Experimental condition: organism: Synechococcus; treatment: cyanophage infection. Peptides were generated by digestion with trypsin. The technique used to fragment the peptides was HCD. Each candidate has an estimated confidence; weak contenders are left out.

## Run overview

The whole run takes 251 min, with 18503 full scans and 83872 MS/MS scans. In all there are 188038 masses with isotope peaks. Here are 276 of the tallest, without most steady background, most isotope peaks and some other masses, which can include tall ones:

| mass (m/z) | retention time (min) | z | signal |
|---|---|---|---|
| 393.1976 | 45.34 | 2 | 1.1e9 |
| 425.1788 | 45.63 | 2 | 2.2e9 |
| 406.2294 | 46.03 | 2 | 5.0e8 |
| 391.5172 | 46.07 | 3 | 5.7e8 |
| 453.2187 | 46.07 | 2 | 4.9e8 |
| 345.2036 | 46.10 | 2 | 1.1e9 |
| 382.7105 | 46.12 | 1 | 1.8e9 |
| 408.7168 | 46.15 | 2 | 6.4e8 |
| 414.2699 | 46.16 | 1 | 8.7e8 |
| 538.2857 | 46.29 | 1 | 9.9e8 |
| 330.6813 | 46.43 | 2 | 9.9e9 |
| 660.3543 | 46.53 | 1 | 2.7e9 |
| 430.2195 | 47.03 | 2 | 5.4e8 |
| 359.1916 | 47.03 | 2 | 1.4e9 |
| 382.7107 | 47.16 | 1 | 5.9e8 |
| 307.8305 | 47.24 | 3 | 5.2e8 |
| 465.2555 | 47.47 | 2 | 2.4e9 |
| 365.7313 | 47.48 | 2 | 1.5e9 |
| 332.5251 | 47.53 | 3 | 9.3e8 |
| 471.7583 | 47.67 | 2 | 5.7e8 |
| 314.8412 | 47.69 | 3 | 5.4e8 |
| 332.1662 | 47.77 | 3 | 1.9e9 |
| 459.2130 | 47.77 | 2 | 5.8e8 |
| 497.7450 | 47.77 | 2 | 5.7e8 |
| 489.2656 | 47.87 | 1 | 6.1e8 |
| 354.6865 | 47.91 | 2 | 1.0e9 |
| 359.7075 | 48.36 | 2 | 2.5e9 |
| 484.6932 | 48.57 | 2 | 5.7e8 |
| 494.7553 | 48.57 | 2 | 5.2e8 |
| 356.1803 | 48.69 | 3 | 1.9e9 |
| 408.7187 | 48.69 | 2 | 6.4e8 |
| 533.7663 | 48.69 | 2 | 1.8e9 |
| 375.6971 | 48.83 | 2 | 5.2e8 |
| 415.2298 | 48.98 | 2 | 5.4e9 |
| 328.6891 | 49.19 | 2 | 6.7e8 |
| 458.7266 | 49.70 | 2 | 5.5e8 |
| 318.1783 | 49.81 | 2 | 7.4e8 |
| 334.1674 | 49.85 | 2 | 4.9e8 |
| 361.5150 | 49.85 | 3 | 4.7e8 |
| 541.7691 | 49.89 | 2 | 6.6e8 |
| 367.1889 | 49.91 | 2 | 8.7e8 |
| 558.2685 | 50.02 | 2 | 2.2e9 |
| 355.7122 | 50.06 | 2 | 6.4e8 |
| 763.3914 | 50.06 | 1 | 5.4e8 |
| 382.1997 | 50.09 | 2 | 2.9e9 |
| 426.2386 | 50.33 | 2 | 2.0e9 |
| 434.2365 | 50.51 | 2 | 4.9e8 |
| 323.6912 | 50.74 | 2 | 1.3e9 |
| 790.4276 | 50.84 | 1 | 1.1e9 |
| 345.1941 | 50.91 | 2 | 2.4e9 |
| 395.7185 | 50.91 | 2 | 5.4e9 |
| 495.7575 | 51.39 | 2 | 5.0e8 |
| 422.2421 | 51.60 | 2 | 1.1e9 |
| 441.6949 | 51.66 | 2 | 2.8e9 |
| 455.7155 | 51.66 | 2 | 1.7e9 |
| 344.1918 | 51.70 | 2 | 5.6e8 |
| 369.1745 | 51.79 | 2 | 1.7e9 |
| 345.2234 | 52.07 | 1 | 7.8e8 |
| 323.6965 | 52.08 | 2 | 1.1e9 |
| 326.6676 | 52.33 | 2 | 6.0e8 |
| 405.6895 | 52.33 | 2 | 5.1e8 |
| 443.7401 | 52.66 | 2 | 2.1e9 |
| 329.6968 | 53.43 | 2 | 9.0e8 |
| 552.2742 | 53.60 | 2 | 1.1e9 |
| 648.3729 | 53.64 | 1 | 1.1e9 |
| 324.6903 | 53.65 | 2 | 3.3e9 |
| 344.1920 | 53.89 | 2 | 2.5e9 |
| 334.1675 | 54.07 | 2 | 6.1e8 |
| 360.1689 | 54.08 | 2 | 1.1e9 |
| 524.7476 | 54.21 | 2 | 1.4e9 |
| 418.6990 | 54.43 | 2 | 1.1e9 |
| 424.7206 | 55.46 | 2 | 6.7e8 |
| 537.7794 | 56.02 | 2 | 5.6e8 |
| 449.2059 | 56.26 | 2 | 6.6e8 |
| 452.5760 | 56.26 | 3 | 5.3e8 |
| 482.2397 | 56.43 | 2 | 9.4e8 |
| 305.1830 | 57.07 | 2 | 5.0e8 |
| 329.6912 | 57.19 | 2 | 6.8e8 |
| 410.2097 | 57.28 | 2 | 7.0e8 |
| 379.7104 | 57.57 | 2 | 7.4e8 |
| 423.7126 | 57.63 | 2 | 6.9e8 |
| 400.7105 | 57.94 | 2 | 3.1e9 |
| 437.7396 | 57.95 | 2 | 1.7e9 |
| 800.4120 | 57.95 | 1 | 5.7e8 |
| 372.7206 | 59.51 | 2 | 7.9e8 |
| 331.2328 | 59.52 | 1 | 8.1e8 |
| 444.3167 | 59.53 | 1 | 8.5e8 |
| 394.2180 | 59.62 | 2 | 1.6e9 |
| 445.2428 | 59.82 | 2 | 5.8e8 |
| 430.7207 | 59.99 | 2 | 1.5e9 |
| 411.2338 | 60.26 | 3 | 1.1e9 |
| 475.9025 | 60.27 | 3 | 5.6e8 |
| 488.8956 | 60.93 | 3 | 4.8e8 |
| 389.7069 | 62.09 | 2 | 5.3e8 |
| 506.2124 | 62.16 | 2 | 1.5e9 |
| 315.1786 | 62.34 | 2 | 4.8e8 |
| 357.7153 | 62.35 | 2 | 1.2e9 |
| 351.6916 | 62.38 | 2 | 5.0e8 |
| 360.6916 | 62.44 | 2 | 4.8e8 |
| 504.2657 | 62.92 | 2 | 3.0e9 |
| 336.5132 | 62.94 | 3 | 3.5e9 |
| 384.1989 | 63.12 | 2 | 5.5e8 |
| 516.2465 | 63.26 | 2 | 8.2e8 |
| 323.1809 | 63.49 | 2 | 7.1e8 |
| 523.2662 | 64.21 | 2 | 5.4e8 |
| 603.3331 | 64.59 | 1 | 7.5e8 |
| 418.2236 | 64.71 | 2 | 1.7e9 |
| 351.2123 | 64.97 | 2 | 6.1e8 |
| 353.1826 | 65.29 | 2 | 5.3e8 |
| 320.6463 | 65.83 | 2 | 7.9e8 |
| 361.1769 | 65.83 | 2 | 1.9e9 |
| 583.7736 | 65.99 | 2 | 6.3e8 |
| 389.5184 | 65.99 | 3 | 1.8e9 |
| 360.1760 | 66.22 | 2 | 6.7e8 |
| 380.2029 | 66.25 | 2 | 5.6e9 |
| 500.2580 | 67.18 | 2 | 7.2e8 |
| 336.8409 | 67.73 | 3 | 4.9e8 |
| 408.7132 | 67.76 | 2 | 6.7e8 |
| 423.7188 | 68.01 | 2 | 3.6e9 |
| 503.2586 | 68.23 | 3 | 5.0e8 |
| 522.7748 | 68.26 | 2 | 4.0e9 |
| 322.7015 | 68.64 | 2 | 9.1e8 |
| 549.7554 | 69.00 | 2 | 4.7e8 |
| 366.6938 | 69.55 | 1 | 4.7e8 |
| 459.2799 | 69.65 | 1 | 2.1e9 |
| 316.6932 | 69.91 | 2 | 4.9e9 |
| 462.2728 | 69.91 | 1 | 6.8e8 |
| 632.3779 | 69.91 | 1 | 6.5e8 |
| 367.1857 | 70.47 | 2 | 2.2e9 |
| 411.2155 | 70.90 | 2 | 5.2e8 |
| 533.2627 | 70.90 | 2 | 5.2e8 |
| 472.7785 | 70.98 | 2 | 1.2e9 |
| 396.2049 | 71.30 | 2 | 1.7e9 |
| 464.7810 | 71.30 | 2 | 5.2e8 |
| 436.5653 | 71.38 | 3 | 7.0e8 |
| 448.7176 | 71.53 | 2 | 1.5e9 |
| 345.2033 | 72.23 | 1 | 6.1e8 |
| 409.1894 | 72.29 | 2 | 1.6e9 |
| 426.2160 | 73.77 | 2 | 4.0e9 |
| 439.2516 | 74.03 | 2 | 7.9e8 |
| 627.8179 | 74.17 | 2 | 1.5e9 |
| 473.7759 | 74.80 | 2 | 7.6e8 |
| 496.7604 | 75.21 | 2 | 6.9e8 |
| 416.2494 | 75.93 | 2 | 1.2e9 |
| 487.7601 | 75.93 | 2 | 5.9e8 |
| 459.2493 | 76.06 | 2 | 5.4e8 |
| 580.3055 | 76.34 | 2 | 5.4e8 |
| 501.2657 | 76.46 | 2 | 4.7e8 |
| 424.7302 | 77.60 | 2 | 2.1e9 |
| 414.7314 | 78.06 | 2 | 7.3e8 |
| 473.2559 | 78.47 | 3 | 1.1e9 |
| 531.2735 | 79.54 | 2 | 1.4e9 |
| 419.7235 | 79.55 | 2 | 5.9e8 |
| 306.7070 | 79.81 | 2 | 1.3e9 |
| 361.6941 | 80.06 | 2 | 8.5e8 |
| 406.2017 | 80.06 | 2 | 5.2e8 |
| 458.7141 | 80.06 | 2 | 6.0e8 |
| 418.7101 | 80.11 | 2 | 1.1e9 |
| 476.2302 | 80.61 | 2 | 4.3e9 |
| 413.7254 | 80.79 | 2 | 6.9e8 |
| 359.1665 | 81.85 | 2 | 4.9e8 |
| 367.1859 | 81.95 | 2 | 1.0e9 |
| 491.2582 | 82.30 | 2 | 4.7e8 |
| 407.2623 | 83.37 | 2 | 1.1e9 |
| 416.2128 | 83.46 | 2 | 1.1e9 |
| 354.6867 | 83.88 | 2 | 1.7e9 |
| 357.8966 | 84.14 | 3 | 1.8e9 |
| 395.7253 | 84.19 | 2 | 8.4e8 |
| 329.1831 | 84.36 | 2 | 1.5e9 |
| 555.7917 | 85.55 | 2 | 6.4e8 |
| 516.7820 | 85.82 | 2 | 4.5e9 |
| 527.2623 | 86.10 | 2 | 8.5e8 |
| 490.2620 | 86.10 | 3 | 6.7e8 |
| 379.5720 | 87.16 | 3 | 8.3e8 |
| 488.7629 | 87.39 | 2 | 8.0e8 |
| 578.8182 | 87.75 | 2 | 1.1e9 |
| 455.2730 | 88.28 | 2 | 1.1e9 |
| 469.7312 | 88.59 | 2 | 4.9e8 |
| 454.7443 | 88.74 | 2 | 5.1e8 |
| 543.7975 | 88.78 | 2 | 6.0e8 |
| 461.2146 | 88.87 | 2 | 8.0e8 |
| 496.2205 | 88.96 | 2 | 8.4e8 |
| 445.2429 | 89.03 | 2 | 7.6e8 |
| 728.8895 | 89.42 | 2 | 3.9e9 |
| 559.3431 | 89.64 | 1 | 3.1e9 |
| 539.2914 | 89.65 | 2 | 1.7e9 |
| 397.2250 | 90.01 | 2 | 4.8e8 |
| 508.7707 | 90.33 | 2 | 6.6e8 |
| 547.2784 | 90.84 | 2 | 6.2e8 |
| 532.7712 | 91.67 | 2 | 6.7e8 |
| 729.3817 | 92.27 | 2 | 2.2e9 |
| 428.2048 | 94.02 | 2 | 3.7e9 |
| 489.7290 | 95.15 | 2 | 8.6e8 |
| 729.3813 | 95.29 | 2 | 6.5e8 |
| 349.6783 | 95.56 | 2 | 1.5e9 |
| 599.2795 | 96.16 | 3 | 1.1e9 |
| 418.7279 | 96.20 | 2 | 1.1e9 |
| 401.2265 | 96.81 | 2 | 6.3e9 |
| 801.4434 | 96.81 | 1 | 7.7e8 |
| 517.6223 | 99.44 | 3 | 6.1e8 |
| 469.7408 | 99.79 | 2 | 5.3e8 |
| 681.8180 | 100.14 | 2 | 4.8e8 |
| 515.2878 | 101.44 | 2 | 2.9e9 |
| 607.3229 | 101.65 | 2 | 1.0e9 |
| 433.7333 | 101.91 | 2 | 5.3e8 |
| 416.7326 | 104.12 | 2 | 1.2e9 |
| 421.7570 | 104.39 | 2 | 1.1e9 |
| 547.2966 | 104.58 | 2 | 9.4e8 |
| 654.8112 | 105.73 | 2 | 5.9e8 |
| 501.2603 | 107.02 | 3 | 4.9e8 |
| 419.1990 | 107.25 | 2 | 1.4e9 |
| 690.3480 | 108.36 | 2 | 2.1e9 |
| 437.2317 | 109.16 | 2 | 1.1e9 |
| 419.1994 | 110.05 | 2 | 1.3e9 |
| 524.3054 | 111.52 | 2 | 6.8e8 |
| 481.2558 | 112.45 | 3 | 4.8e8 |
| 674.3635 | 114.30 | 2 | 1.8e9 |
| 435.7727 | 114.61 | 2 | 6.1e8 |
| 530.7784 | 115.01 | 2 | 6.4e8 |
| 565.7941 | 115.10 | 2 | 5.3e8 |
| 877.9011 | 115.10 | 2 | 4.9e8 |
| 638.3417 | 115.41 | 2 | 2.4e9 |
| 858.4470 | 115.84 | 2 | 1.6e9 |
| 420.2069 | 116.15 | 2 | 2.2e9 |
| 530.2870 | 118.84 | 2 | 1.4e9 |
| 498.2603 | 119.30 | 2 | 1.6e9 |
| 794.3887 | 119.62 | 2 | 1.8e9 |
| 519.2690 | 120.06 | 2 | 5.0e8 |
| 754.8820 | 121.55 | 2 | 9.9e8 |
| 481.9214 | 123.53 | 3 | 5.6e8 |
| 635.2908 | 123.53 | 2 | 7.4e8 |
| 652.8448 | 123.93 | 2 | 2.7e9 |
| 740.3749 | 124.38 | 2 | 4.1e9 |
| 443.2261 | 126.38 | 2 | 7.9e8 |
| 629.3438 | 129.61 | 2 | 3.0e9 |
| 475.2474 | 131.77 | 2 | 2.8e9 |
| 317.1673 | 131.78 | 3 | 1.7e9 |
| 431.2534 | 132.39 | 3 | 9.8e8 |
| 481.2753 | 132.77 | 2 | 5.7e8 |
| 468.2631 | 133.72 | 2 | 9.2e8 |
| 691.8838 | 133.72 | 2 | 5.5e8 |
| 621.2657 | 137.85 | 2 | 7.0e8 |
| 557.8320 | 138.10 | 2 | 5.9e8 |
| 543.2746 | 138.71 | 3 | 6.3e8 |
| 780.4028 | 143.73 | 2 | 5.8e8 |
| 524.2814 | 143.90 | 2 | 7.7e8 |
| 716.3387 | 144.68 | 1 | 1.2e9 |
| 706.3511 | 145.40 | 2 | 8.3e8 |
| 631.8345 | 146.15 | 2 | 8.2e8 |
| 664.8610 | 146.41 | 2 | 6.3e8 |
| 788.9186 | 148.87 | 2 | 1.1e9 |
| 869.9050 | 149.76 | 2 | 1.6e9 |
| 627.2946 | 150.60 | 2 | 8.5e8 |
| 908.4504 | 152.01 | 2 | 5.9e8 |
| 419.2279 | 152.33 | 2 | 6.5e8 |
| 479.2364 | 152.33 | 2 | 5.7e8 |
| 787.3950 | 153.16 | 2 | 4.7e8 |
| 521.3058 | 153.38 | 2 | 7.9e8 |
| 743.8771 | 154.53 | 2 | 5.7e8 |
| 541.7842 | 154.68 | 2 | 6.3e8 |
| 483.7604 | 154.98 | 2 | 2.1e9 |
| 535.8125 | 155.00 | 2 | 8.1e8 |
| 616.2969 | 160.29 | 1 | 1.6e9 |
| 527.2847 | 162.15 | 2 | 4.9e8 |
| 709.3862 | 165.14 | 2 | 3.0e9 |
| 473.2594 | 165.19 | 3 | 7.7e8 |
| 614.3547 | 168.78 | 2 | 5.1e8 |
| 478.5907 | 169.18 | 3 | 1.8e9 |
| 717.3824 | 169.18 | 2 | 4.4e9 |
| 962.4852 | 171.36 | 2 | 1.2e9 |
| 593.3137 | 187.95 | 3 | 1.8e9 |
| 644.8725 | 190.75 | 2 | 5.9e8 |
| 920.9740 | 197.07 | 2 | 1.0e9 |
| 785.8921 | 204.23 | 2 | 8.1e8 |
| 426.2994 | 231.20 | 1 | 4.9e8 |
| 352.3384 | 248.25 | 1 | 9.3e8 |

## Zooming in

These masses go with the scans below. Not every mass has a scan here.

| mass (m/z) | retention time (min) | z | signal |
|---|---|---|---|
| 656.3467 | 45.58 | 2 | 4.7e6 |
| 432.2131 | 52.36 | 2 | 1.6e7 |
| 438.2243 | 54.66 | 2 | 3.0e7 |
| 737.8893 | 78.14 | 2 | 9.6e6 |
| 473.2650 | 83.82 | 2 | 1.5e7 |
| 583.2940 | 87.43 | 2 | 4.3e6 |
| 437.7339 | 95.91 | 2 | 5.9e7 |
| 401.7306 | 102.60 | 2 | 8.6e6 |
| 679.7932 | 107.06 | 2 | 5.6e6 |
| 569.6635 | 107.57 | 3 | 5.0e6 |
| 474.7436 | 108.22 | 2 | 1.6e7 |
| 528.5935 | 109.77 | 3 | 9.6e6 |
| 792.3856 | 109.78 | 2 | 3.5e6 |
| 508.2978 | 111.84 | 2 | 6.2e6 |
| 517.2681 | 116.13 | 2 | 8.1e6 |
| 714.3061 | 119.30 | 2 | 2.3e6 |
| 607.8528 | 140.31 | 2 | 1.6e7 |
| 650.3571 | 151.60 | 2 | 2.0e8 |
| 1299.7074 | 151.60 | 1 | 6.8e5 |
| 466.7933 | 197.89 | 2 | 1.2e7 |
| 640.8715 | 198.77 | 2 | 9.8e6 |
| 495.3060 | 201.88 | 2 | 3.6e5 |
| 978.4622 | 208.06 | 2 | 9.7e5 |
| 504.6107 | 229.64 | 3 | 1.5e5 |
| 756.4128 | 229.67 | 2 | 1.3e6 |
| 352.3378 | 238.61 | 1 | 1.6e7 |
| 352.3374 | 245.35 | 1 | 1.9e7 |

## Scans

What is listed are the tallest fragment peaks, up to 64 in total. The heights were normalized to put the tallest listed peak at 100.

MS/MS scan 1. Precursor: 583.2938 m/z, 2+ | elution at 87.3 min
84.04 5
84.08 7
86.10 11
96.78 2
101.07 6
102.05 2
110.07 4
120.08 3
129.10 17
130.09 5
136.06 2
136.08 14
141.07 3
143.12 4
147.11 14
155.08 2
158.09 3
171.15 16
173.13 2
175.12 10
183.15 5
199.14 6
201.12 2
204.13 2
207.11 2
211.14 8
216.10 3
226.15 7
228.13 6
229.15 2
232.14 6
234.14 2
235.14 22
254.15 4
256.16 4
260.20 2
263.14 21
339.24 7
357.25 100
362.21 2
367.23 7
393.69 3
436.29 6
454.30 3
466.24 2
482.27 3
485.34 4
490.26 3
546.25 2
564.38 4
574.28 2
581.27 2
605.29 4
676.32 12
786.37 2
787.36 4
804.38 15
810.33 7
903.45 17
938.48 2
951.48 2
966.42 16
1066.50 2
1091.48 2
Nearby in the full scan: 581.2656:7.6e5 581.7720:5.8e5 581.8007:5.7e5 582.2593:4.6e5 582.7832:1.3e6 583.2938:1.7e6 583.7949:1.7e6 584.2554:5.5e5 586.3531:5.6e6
Ranking:
#1 VYVQADEVSR, probability 99%
Fragment assignments:
m/z 84.04: imm E-H2O
m/z 101.07: imm Q
m/z 102.05: imm E
m/z 136.08: imm Y
m/z 158.09: y1-NH3
m/z 175.12: y1
m/z 235.14: a2
m/z 263.14: b2
m/z 362.21: b3
m/z 393.69: y7-H2O++
m/z 490.26: b4
m/z 574.28: prec-H2O++
m/z 605.29: y5
m/z 676.32: b6
m/z 786.37: y7-H2O
m/z 787.36: b7-H2O
m/z 804.38: y7
m/z 903.45: y8
m/z 1066.50: y9

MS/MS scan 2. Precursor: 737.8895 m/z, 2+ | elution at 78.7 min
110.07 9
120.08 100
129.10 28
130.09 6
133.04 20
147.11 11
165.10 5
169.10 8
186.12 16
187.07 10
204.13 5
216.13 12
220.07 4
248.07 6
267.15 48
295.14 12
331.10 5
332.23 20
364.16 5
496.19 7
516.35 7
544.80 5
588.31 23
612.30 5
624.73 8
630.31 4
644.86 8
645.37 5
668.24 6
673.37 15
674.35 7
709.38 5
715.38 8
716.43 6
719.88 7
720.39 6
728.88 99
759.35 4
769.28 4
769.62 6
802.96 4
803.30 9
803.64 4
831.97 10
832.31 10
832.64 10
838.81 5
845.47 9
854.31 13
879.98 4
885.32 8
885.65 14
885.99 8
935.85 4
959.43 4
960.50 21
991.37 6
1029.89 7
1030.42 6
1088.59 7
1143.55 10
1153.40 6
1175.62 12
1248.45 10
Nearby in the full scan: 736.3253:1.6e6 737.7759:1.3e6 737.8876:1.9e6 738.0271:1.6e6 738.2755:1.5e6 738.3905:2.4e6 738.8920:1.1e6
Ranking: no reliable match

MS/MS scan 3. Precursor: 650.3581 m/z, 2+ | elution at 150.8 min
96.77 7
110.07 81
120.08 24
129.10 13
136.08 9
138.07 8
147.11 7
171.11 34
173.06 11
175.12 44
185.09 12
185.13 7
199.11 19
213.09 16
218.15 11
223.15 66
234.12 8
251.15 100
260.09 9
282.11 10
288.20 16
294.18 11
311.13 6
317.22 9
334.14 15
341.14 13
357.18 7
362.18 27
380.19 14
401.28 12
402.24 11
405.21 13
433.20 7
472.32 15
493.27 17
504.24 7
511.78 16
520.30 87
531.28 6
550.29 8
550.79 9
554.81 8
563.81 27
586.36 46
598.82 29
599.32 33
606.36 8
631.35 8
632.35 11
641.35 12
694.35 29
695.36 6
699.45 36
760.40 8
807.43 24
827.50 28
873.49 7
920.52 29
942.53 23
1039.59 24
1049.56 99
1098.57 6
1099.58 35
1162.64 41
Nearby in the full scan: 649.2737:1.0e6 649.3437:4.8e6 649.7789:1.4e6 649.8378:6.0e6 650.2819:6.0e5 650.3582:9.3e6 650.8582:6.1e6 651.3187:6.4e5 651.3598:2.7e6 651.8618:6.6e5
Ranking:
#1 HLELIYEINR, probability 99%
Fragment assignments:
m/z 110.07: imm H
m/z 136.08: imm Y
m/z 175.12: y1
m/z 223.15: a2
m/z 251.15: b2
m/z 357.18: internal-EIN
m/z 362.18: b3-H2O
m/z 380.19: b3
m/z 402.24: y3
m/z 493.27: b4
m/z 531.28: y4
m/z 606.36: b5
m/z 641.35: prec-H2O++
m/z 694.35: y5
m/z 807.43: y6
m/z 920.52: y7
m/z 1049.56: y8
m/z 1162.64: y9

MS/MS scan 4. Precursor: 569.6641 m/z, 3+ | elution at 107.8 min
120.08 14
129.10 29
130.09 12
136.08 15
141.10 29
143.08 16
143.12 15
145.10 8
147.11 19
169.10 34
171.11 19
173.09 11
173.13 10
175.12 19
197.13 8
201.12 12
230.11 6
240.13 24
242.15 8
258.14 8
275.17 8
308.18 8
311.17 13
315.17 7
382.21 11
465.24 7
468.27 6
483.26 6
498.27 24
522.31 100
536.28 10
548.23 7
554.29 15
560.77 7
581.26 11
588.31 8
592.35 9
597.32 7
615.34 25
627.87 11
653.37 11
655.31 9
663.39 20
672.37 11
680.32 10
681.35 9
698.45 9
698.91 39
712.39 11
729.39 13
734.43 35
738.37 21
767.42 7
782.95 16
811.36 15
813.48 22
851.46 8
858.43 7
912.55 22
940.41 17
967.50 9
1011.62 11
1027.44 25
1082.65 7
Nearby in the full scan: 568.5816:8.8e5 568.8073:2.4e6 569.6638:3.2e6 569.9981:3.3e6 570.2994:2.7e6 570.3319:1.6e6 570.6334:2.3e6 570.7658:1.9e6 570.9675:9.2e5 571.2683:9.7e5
Ranking:
#1 AAPAAAATAVVDKPVVQK, probability 99%
Fragment assignments:
m/z 129.10: y1-H2O
m/z 130.09: y1-NH3
m/z 143.08: b2
m/z 147.11: y1
m/z 240.13: b3
m/z 258.14: y2-NH3
m/z 275.17: y2
m/z 311.17: b4
m/z 315.17: internal-AAAT
m/z 382.21: b5
m/z 483.26: internal-PAAAAT
m/z 522.31: y16+++
m/z 592.35: y11++
m/z 627.87: y12++
m/z 663.39: y13++
m/z 698.45: y6
m/z 698.91: y14++
m/z 734.43: y15++
m/z 782.95: y16++
m/z 813.48: y7
m/z 912.55: y8
m/z 1011.62: y9
m/z 1082.65: y10

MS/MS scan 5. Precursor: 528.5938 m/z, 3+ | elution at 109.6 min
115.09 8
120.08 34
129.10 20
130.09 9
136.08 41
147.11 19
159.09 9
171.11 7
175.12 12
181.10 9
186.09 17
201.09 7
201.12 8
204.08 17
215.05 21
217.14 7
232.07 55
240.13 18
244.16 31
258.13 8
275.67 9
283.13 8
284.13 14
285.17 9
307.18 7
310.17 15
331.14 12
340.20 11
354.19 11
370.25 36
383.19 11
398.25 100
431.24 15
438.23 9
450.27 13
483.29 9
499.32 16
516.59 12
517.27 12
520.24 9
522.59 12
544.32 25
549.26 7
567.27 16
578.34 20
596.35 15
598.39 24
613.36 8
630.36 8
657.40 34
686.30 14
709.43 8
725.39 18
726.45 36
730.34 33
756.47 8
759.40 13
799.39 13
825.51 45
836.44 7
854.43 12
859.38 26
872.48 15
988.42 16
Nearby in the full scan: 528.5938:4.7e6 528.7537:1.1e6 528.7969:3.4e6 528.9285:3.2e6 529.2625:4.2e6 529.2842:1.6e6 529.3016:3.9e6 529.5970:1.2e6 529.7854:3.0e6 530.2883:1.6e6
Ranking:
#1 RAGIPTEEYEQYK, probability 99%
Fragment assignments:
m/z 129.10: y1-H2O
m/z 130.09: y1-NH3
m/z 136.08: imm Y
m/z 147.11: y1
m/z 285.17: b3
m/z 310.17: y2
m/z 354.19: b7-H2O++
m/z 370.25: a4
m/z 398.25: b4
m/z 438.23: y3
m/z 522.59: prec-H2O+++
m/z 549.26: y4-H2O
m/z 567.27: y4
m/z 578.34: b6-H2O
m/z 596.35: b6
m/z 725.39: b7
m/z 730.34: y5
m/z 854.43: b8
m/z 859.38: y6
m/z 988.42: y7

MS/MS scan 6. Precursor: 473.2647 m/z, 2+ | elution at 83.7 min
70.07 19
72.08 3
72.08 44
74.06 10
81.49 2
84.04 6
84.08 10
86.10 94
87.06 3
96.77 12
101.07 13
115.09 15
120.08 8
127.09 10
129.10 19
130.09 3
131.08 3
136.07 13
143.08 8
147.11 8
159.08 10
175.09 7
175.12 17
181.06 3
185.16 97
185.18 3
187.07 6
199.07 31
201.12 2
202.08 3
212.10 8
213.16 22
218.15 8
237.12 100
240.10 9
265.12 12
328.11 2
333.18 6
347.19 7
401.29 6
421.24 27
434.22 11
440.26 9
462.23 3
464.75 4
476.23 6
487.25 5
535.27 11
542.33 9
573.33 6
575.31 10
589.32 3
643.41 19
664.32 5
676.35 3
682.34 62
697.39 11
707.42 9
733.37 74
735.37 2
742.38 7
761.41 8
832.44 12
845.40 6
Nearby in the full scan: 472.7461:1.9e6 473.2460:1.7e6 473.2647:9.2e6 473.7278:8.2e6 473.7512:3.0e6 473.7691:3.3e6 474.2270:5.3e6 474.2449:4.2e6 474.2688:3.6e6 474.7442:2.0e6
Ranking:
#1 LVGSIEEAK, probability 99%
Fragment assignments:
m/z 72.08: imm V
m/z 84.04: imm E-H2O
m/z 84.08: imm K-NH3
m/z 86.10: imm L/I
m/z 129.10: y1-H2O
m/z 130.09: y1-NH3
m/z 147.11: y1
m/z 185.16: a2
m/z 201.12: y2-NH3
m/z 213.16: b2
m/z 218.15: y2
m/z 347.19: y3
m/z 464.75: prec-NH3++
m/z 476.23: y4
m/z 589.32: y5
m/z 676.35: y6
m/z 733.37: y7
m/z 832.44: y8

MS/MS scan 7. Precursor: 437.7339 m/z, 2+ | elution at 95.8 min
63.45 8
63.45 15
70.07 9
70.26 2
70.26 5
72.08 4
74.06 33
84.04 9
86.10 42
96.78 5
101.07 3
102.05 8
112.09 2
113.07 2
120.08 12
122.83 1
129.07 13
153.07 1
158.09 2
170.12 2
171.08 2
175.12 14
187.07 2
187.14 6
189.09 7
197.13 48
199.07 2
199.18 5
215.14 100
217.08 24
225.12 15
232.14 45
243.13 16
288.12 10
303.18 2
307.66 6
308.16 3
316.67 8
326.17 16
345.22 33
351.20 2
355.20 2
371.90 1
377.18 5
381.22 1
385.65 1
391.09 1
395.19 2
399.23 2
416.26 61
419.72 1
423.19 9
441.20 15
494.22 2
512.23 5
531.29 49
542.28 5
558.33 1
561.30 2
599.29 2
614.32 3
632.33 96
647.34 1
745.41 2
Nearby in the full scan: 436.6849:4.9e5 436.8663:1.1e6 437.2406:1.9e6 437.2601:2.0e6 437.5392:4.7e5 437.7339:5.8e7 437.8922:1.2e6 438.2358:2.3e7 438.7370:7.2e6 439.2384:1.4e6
Ranking:
#1 EITDALGR, probability 99%
Fragment assignments:
m/z 74.06: imm T
m/z 84.04: imm E-H2O
m/z 86.10: imm L/I
m/z 102.05: a1
m/z 112.09: imm R-NH3
m/z 158.09: y1-NH3
m/z 175.12: y1
m/z 187.07: internal-DA
m/z 189.09: internal-TD-CO
m/z 199.07: internal-TD-H2O
m/z 215.14: a2
m/z 217.08: internal-TD
m/z 225.12: b2-H2O
m/z 232.14: y2
m/z 243.13: b2
m/z 288.12: internal-TDA
m/z 307.66: y6-H2O++
m/z 308.16: y6-NH3++
m/z 316.67: y6++
m/z 326.17: b3-H2O
m/z 345.22: y3
m/z 399.23: y4-NH3
m/z 416.26: y4
m/z 441.20: b4-H2O
m/z 512.23: b5-H2O
m/z 531.29: y5
m/z 614.32: y6-H2O
m/z 632.33: y6
m/z 745.41: y7

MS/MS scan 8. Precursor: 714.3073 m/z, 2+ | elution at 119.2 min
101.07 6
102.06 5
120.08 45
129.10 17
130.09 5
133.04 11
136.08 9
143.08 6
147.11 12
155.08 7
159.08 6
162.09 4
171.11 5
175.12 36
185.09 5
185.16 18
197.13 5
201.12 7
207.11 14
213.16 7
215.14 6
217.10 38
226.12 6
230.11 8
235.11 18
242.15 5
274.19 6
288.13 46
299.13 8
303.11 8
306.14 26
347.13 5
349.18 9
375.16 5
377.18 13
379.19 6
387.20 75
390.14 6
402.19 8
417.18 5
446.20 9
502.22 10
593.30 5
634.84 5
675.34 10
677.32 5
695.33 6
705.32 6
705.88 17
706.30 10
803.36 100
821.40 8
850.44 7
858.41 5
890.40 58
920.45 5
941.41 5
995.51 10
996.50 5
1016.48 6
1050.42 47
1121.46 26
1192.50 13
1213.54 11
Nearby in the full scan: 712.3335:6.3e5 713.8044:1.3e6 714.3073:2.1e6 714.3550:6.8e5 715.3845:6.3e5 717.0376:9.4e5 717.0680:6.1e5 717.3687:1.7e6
Ranking:
#1 FSAAC(cam)SPGFDPDR selected as M+1, probability 99%
Fragment assignments:
m/z 120.08: imm F
m/z 133.04: imm C(cam)
m/z 143.08: internal-AA
m/z 155.08: internal-PG
m/z 159.08: internal-SA
m/z 175.12: y1
m/z 185.09: internal-SP
m/z 207.11: a2
m/z 217.10: b2-H2O
m/z 230.11: internal-SAA
m/z 235.11: b2
m/z 288.13: b3-H2O
m/z 303.11: internal-AAC(cam)
m/z 306.14: b3
m/z 349.18: a4
m/z 377.18: b4
m/z 387.20: y3
m/z 402.19: y7++
m/z 502.22: y4
m/z 803.36: y7
m/z 890.40: y8
m/z 1050.42: y9
m/z 1121.46: y10
m/z 1192.50: y11

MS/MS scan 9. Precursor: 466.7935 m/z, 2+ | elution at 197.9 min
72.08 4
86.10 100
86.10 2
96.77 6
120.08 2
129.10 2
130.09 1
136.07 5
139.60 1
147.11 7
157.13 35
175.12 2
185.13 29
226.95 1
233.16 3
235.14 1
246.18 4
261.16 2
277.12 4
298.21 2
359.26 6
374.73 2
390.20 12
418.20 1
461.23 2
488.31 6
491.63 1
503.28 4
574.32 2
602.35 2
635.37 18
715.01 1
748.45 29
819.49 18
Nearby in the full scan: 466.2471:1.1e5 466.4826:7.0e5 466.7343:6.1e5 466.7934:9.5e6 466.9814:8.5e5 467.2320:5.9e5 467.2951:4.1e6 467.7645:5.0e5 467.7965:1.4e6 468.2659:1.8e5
Ranking:
#1 LALFELVK, probability 99%
Fragment assignments:
m/z 72.08: imm V
m/z 86.10: imm L/I
m/z 120.08: imm F
m/z 129.10: y1-H2O
m/z 130.09: y1-NH3
m/z 147.11: y1
m/z 157.13: a2
m/z 185.13: b2
m/z 233.16: internal-LF-CO
m/z 246.18: y2
m/z 261.16: internal-LF
m/z 277.12: internal-FE
m/z 298.21: b3
m/z 359.26: y3
m/z 374.73: y6++
m/z 390.20: internal-LFE
m/z 488.31: y4
m/z 503.28: internal-LFEL
m/z 574.32: b5
m/z 635.37: y5
m/z 748.45: y6
m/z 819.49: y7

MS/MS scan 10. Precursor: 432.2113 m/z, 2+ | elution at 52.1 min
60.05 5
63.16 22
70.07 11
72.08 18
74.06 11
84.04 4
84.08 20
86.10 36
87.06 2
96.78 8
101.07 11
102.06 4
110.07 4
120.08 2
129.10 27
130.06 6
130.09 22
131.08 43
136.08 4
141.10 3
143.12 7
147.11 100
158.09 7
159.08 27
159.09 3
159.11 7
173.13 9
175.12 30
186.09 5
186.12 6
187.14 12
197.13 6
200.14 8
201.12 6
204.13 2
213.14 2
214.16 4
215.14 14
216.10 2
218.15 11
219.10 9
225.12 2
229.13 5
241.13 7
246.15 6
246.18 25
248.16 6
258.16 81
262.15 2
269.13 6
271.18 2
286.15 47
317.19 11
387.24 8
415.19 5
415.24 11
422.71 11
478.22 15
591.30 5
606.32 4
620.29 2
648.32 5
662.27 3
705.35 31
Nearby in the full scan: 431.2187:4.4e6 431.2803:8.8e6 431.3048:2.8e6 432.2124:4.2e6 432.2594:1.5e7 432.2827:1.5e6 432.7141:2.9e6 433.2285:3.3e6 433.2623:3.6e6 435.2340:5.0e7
Ranking:
#1 SAGGLSESR, probability 90%
Fragment assignments:
m/z 60.05: a1
m/z 84.04: imm E-H2O
m/z 86.10: imm L/I
m/z 102.06: imm E
m/z 131.08: a2
m/z 158.09: y1-NH3
m/z 159.08: b2
m/z 175.12: y1
m/z 186.09: internal-AGG
m/z 216.10: b3
m/z 262.15: y2
m/z 478.22: y4
m/z 591.30: y5
m/z 648.32: y6
m/z 705.35: y7

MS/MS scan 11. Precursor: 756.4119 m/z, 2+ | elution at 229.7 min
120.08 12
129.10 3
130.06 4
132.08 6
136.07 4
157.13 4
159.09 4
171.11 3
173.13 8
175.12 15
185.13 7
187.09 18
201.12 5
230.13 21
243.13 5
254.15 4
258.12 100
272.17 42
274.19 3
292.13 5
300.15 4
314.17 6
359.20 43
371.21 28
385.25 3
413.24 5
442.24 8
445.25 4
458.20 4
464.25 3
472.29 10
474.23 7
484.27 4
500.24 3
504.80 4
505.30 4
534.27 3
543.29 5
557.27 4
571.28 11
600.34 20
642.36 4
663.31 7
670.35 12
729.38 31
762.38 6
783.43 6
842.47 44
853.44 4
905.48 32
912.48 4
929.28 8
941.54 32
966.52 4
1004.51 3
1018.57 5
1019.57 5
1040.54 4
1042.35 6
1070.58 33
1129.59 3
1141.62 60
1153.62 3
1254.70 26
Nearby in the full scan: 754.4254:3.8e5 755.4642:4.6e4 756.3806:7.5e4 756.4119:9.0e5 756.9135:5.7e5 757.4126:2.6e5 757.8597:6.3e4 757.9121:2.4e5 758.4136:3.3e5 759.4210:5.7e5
Ranking:
#1 AWIAEVLEQLSPR, probability 99%
Fragment assignments:
m/z 157.13: internal-IA-CO
m/z 159.09: imm W
m/z 173.13: internal-LS-CO
m/z 175.12: y1
m/z 185.13: internal-IA
m/z 201.12: internal-LS
m/z 230.13: a2
m/z 243.13: internal-LE
m/z 258.12: b2
m/z 272.17: y2
m/z 300.15: internal-AEV
m/z 314.17: internal-IAE
m/z 359.20: y3
m/z 371.21: b3
m/z 413.24: internal-IAEV
m/z 442.24: b4
m/z 472.29: y4
m/z 484.27: internal-LEQL
m/z 543.29: a5
m/z 571.28: b5
m/z 600.34: y5
m/z 642.36: a6
m/z 670.35: b6
m/z 729.38: y6
m/z 783.43: b7
m/z 842.47: y7
m/z 912.48: b8
m/z 941.54: y8
m/z 1040.54: b9
m/z 1070.58: y9
m/z 1141.62: y10
m/z 1153.62: b10
m/z 1254.70: y11

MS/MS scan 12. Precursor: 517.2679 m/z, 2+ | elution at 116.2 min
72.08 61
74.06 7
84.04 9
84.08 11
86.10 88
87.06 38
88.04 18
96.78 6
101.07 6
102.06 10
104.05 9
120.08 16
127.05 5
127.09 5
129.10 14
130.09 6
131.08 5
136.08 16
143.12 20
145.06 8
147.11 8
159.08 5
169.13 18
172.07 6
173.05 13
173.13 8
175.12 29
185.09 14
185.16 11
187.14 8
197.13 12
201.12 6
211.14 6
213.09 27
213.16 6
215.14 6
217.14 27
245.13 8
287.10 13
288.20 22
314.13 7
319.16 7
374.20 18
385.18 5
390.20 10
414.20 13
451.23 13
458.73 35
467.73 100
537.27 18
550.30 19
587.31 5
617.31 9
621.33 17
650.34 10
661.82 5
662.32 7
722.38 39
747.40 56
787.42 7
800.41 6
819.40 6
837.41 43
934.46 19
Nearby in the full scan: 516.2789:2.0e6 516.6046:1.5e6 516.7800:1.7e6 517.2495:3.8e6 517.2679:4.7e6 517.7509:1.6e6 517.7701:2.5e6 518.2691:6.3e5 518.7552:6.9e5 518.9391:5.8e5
Ranking:
#1 VPDTAVFER, probability 99%
Fragment assignments:
m/z 72.08: imm V
m/z 74.06: imm T
m/z 84.04: imm E-H2O
m/z 88.04: imm D
m/z 102.06: imm E
m/z 120.08: imm F
m/z 169.13: a2
m/z 175.12: y1
m/z 197.13: b2
m/z 314.13: internal-PDT
m/z 451.23: y3
m/z 458.73: y8-H2O++
m/z 467.73: y8++
m/z 550.30: y4
m/z 621.33: y5
m/z 722.38: y6
m/z 819.40: y7-H2O
m/z 837.41: y7
m/z 934.46: y8

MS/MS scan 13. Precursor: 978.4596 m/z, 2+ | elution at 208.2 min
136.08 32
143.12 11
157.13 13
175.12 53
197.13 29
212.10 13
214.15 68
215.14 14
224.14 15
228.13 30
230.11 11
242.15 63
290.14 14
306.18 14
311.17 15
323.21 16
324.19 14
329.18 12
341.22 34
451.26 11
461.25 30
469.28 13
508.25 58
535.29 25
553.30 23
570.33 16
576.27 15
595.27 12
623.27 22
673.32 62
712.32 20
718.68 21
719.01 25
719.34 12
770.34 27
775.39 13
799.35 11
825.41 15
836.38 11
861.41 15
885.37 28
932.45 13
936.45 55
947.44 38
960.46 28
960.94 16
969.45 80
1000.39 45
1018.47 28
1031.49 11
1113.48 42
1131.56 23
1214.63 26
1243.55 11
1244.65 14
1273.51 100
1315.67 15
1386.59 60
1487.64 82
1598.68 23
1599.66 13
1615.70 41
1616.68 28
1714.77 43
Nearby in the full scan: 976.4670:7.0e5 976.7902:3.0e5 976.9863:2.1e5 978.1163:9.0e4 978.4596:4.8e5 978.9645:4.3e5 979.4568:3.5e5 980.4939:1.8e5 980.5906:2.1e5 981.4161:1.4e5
Ranking:
#1 QIVQTLC(cam)LDDFDGFER, probability 99%
Fragment assignments:
m/z 175.12: y1
m/z 197.13: internal-TL-H2O
m/z 212.10: internal-QT-H2O
m/z 214.15: a2
m/z 215.14: internal-TL
m/z 224.14: b2-H2O
m/z 228.13: internal-VQ
m/z 230.11: internal-QT
m/z 242.15: b2
m/z 311.17: internal-VQT-H2O
m/z 323.21: b3-H2O
m/z 324.19: b3-NH3
m/z 329.18: internal-VQT
m/z 341.22: b3
m/z 451.26: b4-H2O
m/z 469.28: b4
m/z 508.25: y4
m/z 553.30: b5-NH3
m/z 570.33: b5
m/z 623.27: y5
m/z 770.34: y6
m/z 799.35: y13-H2O++
m/z 885.37: y7
m/z 969.45: prec-H2O++
m/z 1000.39: y8
m/z 1113.48: y9
m/z 1273.51: y10
m/z 1386.59: y11
m/z 1487.64: y12
m/z 1598.68: y13-NH3
m/z 1615.70: y13
m/z 1714.77: y14

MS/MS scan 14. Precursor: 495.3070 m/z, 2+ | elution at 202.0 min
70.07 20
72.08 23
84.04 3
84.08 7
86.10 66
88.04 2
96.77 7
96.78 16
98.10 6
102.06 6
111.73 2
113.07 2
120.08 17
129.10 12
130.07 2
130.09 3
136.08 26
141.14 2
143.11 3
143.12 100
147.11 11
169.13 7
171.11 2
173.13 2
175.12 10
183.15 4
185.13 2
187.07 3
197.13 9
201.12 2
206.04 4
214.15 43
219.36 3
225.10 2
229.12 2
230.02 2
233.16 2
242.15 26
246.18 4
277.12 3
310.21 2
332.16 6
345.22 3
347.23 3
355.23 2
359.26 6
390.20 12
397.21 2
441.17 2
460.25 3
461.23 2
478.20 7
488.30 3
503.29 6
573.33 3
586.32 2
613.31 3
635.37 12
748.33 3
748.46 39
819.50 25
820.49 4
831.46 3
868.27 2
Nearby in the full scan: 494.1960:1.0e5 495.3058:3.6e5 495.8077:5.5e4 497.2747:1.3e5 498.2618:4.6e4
Compared with scan 9, this peptide measures about 57.03 Da heavier. Recurring here: scan 9's y1, y2, y3, y4, y5, y6 and y7. Shifted by that mass: scan 9's b2 to 242.15, b3 to 355.23.
Ranking:
#1 (cam)-LALFELVK, probability 85%
#2 something else, probability 15%
Fragment assignments:
m/z 72.08: imm V
m/z 84.04: imm E-H2O
m/z 84.08: imm K-NH3
m/z 86.10: imm L/I
m/z 102.06: imm E
m/z 120.08: imm F
m/z 129.10: y1-H2O
m/z 130.09: y1-NH3
m/z 143.12: a1
m/z 147.11: y1
m/z 171.11: b1
m/z 185.13: internal-AL
m/z 214.15: a2
m/z 242.15: b2
m/z 246.18: y2
m/z 277.12: internal-FE
m/z 355.23: b3
m/z 359.26: y3
m/z 390.20: internal-LFE
m/z 461.23: internal-ALFE
m/z 488.30: y4
m/z 503.29: internal-LFEL
m/z 635.37: y5
m/z 748.46: y6
m/z 819.50: y7

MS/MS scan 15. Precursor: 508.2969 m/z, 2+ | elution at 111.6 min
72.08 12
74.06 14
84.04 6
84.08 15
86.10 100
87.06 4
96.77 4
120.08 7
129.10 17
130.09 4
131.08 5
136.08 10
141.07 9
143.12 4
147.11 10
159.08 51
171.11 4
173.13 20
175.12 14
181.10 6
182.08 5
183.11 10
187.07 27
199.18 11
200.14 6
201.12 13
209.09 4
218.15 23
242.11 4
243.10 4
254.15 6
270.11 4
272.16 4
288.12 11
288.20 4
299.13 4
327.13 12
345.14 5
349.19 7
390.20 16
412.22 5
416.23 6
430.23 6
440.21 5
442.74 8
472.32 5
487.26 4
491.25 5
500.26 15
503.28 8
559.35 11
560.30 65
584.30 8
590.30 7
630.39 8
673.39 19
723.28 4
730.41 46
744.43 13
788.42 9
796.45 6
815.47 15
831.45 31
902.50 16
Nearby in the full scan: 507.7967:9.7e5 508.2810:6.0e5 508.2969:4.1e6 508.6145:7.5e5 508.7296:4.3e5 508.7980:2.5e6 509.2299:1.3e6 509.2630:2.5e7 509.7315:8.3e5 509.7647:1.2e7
Ranking:
#1 ISANASAIIR, probability 99%
Fragment assignments:
m/z 86.10: imm L/I
m/z 87.06: imm N
m/z 173.13: a2
m/z 175.12: y1
m/z 183.11: b2-H2O
m/z 201.12: b2
m/z 254.15: b3-H2O
m/z 272.16: b3
m/z 288.20: y2
m/z 440.21: b5-NH3
m/z 442.74: y9-H2O++
m/z 472.32: y4
m/z 559.35: y5
m/z 630.39: y6
m/z 744.43: y7
m/z 815.47: y8
m/z 902.50: y9

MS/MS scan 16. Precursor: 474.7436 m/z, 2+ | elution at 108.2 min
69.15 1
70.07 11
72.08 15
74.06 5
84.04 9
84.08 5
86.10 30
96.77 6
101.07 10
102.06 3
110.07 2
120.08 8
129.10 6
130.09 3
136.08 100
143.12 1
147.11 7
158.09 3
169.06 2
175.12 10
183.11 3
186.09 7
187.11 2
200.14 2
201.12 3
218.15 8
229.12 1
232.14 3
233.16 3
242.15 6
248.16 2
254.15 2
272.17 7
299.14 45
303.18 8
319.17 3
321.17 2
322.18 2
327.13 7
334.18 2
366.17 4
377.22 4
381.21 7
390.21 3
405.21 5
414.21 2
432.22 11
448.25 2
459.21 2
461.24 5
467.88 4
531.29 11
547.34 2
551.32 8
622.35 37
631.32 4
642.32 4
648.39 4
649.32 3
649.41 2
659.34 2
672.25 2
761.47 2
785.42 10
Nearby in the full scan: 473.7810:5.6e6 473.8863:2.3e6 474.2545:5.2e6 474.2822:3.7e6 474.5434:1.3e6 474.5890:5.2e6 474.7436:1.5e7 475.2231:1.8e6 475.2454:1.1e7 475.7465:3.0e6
Ranking:
#1 YYAGLYAK, probability 99%
Fragment assignments:
m/z 84.08: imm K-NH3
m/z 86.10: imm L/I
m/z 129.10: y1-H2O
m/z 130.09: y1-NH3
m/z 136.08: imm Y
m/z 147.11: y1
m/z 200.14: y2-H2O
m/z 201.12: y2-NH3
m/z 218.15: y2
m/z 242.15: internal-AGL
m/z 299.14: a2
m/z 327.13: b2
m/z 334.18: internal-GLY
m/z 381.21: y3
m/z 405.21: internal-YAGL
m/z 551.32: y5
m/z 622.35: y6
m/z 785.42: y7

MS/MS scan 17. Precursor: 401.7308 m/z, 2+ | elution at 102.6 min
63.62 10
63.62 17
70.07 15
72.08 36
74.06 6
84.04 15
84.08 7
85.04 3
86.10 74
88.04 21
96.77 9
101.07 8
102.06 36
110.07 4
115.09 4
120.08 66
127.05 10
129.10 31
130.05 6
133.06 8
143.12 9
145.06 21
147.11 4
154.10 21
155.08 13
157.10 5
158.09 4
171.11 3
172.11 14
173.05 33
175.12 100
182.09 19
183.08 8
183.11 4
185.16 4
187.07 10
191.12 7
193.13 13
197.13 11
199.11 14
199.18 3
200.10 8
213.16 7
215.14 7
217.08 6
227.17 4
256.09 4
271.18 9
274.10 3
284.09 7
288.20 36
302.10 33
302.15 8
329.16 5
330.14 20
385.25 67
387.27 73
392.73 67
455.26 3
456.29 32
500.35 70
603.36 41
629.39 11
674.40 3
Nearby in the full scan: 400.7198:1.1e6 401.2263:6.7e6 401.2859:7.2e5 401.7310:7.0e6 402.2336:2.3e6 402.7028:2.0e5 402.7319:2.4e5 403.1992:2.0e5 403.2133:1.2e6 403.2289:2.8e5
Ranking:
#1 QAFAPLR, probability 99%
Fragment assignments:
m/z 70.07: imm P
m/z 84.04: imm Q-NH3
m/z 86.10: imm L/I
m/z 101.07: a1
m/z 120.08: imm F
m/z 158.09: y1-NH3
m/z 172.11: a2
m/z 175.12: y1
m/z 182.09: b2-H2O
m/z 183.08: b2-NH3
m/z 200.10: b2
m/z 271.18: y2-NH3
m/z 288.20: y2
m/z 329.16: b3-H2O
m/z 330.14: b3-NH3
m/z 385.25: y3
m/z 392.73: prec-H2O++
m/z 456.29: y4
m/z 603.36: y5
m/z 674.40: y6
Probable co-eluting peptide: DGEIVLR (2+), giving b2 173.05, b3 302.10, y3 387.27, y4 500.35, y5 629.39

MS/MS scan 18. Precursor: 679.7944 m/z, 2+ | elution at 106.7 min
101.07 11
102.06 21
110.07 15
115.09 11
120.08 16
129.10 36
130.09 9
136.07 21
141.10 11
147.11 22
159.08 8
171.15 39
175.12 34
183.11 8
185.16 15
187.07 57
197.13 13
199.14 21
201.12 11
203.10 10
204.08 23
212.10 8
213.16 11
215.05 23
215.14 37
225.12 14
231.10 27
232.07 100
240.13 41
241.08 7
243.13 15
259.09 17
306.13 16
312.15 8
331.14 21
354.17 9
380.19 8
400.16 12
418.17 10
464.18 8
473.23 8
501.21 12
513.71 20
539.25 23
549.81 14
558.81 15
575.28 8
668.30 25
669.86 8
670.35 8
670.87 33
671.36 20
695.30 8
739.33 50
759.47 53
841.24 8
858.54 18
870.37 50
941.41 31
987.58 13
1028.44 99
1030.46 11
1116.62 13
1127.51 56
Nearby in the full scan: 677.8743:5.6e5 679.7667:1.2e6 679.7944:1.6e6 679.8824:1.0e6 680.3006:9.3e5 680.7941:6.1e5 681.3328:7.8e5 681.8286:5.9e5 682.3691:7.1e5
Ranking:
#1 AC(cam)VSAMAESYNR, probability 99%
Fragment assignments:
m/z 102.06: imm E
m/z 136.07: imm Y
m/z 175.12: y1
m/z 204.08: a2
m/z 232.07: b2
m/z 331.14: b3
m/z 400.16: b4-H2O
m/z 418.17: b4
m/z 539.25: y4
m/z 668.30: y5
m/z 739.33: y6
m/z 870.37: y7
m/z 941.41: y8
m/z 1028.44: y9
m/z 1127.51: y10

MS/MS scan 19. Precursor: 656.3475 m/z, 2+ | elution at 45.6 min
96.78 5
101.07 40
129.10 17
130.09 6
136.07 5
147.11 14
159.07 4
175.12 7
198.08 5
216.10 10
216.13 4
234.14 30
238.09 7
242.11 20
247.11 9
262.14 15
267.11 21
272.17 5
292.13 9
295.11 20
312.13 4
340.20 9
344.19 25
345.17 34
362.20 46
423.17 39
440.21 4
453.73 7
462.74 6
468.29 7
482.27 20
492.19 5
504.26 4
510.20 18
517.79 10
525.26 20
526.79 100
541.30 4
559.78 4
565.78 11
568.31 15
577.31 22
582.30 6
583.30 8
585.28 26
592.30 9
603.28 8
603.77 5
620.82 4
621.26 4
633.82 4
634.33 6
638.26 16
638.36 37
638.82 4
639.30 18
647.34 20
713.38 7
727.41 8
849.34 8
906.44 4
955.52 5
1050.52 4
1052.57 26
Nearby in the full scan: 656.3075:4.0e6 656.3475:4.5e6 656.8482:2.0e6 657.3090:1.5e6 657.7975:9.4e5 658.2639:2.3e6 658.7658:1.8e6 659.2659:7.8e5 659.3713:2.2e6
Ranking:
#1 ASTPGK(cam)KPPEDK, probability 70%
#2 something else, probability 30%
Fragment assignments:
m/z 129.10: y1-H2O
m/z 130.09: y1-NH3
m/z 147.11: y1
m/z 159.07: b2
m/z 242.11: b3-H2O
m/z 262.14: y2
m/z 340.20: internal-PGK(cam)
m/z 468.29: internal-PGK(cam)K
m/z 517.79: y9-H2O++
m/z 526.79: y9++
m/z 568.31: y10-H2O++
m/z 577.31: y10++
m/z 583.30: b11++
m/z 585.28: y5
m/z 647.34: prec-H2O++
m/z 713.38: y6
m/z 727.41: b7
m/z 955.52: y8
m/z 1052.57: y9

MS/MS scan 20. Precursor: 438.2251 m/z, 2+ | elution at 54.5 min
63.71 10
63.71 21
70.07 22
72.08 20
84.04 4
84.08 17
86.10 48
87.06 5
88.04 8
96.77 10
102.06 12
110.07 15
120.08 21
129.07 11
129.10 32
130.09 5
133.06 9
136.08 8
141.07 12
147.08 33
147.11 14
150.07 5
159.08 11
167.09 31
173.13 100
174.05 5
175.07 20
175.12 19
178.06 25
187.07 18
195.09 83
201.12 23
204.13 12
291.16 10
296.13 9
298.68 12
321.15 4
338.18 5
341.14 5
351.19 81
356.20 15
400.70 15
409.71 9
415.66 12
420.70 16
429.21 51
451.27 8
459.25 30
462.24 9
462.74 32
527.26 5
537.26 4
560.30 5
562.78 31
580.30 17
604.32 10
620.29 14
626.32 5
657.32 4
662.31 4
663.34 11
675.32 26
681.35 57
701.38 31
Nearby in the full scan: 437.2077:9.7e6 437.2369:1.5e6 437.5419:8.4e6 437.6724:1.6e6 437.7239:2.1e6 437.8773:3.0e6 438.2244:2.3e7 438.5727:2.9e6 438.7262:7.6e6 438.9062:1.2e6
Ranking:
#1 SSPDQTLK, probability 85%
#2 something else, probability 15%
Fragment assignments:
m/z 70.07: imm P
m/z 84.04: imm Q-NH3
m/z 84.08: imm K-NH3
m/z 86.10: imm L/I
m/z 88.04: imm D
m/z 129.10: y1-H2O
m/z 130.09: y1-NH3
m/z 147.08: a2
m/z 147.11: y1
m/z 175.07: b2
m/z 341.14: internal-PDQ
m/z 351.19: y6++
m/z 429.21: prec-H2O++
m/z 604.32: y5
m/z 701.38: y6

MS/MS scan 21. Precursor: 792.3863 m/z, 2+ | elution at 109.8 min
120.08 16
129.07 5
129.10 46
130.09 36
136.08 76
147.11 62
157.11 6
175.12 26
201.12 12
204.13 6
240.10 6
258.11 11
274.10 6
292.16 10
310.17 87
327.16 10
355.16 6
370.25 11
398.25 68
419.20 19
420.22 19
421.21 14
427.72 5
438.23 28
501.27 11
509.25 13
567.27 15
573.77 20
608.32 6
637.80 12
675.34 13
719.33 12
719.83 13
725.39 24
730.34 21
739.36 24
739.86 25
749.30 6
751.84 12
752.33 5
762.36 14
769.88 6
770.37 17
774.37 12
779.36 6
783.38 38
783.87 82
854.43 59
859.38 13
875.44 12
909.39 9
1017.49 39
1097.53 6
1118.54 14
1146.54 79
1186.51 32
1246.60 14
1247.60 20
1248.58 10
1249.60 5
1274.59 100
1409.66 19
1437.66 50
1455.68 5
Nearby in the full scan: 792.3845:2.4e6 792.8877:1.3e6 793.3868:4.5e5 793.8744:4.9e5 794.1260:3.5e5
The same neutral mass as scan 5, at another charge and at about the same time. Recurring here: scan 5's b7, b8, y1, y2, y3, y4, y5 and y6.
Ranking:
#1 RAGIPTEEYEQYK, probability 99%
Fragment assignments:
m/z 129.07: internal-AG
m/z 129.10: y1-H2O
m/z 130.09: y1-NH3
m/z 136.08: imm Y
m/z 147.11: y1
m/z 240.10: internal-EQ-H2O
m/z 258.11: internal-EQ
m/z 292.16: y2-H2O
m/z 310.17: y2
m/z 370.25: a4
m/z 398.25: b4
m/z 420.22: y3-H2O
m/z 421.21: y3-NH3
m/z 427.72: b8++
m/z 438.23: y3
m/z 509.25: b9++
m/z 567.27: y4
m/z 573.77: b10++
m/z 637.80: b11++
m/z 719.33: b12++
m/z 719.83: b12++ isotope
m/z 725.39: b7
m/z 730.34: y5
m/z 749.30: internal-PTEEYE
m/z 783.38: prec-H2O++
m/z 783.87: prec-NH3++
m/z 854.43: b8
m/z 859.38: y6
m/z 1017.49: b9
m/z 1118.54: a10
m/z 1146.54: b10
m/z 1186.51: y9
m/z 1246.60: a11
m/z 1247.60: a11 isotope
m/z 1274.59: b11
m/z 1409.66: y12-H2O
m/z 1437.66: b12

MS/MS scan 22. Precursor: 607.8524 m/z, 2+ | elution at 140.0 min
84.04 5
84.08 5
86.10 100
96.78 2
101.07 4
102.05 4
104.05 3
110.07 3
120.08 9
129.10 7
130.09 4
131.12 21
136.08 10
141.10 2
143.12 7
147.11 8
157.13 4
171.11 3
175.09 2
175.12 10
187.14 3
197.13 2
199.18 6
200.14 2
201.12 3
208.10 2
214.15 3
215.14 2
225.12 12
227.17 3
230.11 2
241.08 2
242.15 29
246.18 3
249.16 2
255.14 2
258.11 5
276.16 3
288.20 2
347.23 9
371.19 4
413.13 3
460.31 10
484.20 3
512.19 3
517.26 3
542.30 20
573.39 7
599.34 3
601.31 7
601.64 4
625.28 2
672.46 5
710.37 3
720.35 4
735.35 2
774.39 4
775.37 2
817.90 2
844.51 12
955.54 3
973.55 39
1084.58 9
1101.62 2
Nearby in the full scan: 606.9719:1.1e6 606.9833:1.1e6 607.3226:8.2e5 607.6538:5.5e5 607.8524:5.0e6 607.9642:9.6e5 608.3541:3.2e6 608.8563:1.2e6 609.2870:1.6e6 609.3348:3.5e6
Ranking:
#1 IQEGDVILTVK, probability 99%
Fragment assignments:
m/z 84.04: imm E-H2O
m/z 84.08: imm K-NH3
m/z 86.10: imm L/I
m/z 101.07: imm Q
m/z 102.05: imm E
m/z 129.10: y1-H2O
m/z 130.09: y1-NH3
m/z 147.11: y1
m/z 187.14: internal-LT-CO
m/z 197.13: internal-LT-H2O
m/z 199.18: internal-IL-CO
m/z 201.12: internal-TV
m/z 214.15: a2
m/z 215.14: internal-LT
m/z 225.12: b2-NH3
m/z 227.17: internal-IL
m/z 230.11: internal-QE-CO
m/z 242.15: b2
m/z 246.18: y2
m/z 258.11: internal-QE
m/z 347.23: y3
m/z 371.19: b3
m/z 460.31: y4
m/z 542.30: y10-H2O++
m/z 573.39: y5
m/z 599.34: prec-NH3++
m/z 625.28: b6-NH3
m/z 672.46: y6
m/z 844.51: y8
m/z 955.54: y9-H2O
m/z 973.55: y9
m/z 1084.58: y10-NH3
m/z 1101.62: y10

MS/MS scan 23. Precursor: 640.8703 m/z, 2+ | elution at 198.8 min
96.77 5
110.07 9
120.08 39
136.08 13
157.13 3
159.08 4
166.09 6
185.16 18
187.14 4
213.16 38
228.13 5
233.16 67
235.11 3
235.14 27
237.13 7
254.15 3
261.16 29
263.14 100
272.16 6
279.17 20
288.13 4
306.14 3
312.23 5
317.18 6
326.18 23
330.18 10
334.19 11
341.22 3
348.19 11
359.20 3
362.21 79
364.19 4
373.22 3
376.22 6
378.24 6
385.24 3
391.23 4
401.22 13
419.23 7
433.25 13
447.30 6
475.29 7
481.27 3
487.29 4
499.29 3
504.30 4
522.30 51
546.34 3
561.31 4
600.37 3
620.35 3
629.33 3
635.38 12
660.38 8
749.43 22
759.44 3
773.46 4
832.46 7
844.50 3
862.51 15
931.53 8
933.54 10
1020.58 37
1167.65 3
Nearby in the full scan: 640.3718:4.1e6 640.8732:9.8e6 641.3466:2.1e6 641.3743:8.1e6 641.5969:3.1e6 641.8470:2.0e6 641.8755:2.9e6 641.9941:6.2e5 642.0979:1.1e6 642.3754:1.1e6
Ranking:
#1 LFSALNLPVHVA, probability 99%
Fragment assignments:
m/z 110.07: imm H
m/z 120.08: imm F
m/z 159.08: internal-SA
m/z 228.13: internal-LN
m/z 233.16: a2
m/z 235.11: internal-FS
m/z 237.13: internal-VH
m/z 254.15: internal-SAL-H2O
m/z 261.16: b2
m/z 272.16: internal-SAL
m/z 288.13: internal-FSA-H2O
m/z 306.14: internal-FSA
m/z 326.18: y3
m/z 330.18: b3-H2O
m/z 334.19: internal-PVH
m/z 341.22: internal-LNL
m/z 348.19: b3
m/z 391.23: a4
m/z 401.22: b4-H2O
m/z 419.23: b4
m/z 433.25: internal-PVHV
m/z 522.30: y5
m/z 629.33: b6-NH3
m/z 635.38: y6
m/z 749.43: y7
m/z 759.44: b7
m/z 862.51: y8
m/z 933.54: y9
m/z 1020.58: y10
m/z 1167.65: y11

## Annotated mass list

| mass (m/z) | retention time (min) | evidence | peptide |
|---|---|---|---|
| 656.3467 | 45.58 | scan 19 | ASTPGK(cam)KPPEDK (uncertain) |
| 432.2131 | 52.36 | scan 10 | SAGGLSESR |
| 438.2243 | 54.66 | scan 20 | SSPDQTLK |
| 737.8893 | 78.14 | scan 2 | unlabelled |
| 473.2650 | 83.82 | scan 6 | LVGSIEEAK |
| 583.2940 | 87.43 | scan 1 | VYVQADEVSR |
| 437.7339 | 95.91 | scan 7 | EITDALGR |
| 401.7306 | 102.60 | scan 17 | QAFAPLR |
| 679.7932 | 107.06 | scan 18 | AC(cam)VSAMAESYNR |
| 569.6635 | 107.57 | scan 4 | AAPAAAATAVVDKPVVQK |
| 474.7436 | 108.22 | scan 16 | YYAGLYAK |
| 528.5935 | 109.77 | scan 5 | RAGIPTEEYEQYK |
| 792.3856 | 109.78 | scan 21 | RAGIPTEEYEQYK |
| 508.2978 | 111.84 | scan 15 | ISANASAIIR |
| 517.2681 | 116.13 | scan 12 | VPDTAVFER |
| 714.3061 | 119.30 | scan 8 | FSAAC(cam)SPGFDPDR selected as M+1 |
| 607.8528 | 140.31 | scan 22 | IQEGDVILTVK |
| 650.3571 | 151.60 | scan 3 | HLELIYEINR |
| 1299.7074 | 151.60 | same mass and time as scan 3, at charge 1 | HLELIYEINR |
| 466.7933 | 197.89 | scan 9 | LALFELVK |
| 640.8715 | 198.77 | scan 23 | LFSALNLPVHVA |
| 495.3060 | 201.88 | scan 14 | (cam)-LALFELVK |
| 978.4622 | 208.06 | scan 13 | QIVQTLC(cam)LDDFDGFER |
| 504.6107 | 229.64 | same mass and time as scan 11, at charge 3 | AWIAEVLEQLSPR |
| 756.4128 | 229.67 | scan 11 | AWIAEVLEQLSPR |
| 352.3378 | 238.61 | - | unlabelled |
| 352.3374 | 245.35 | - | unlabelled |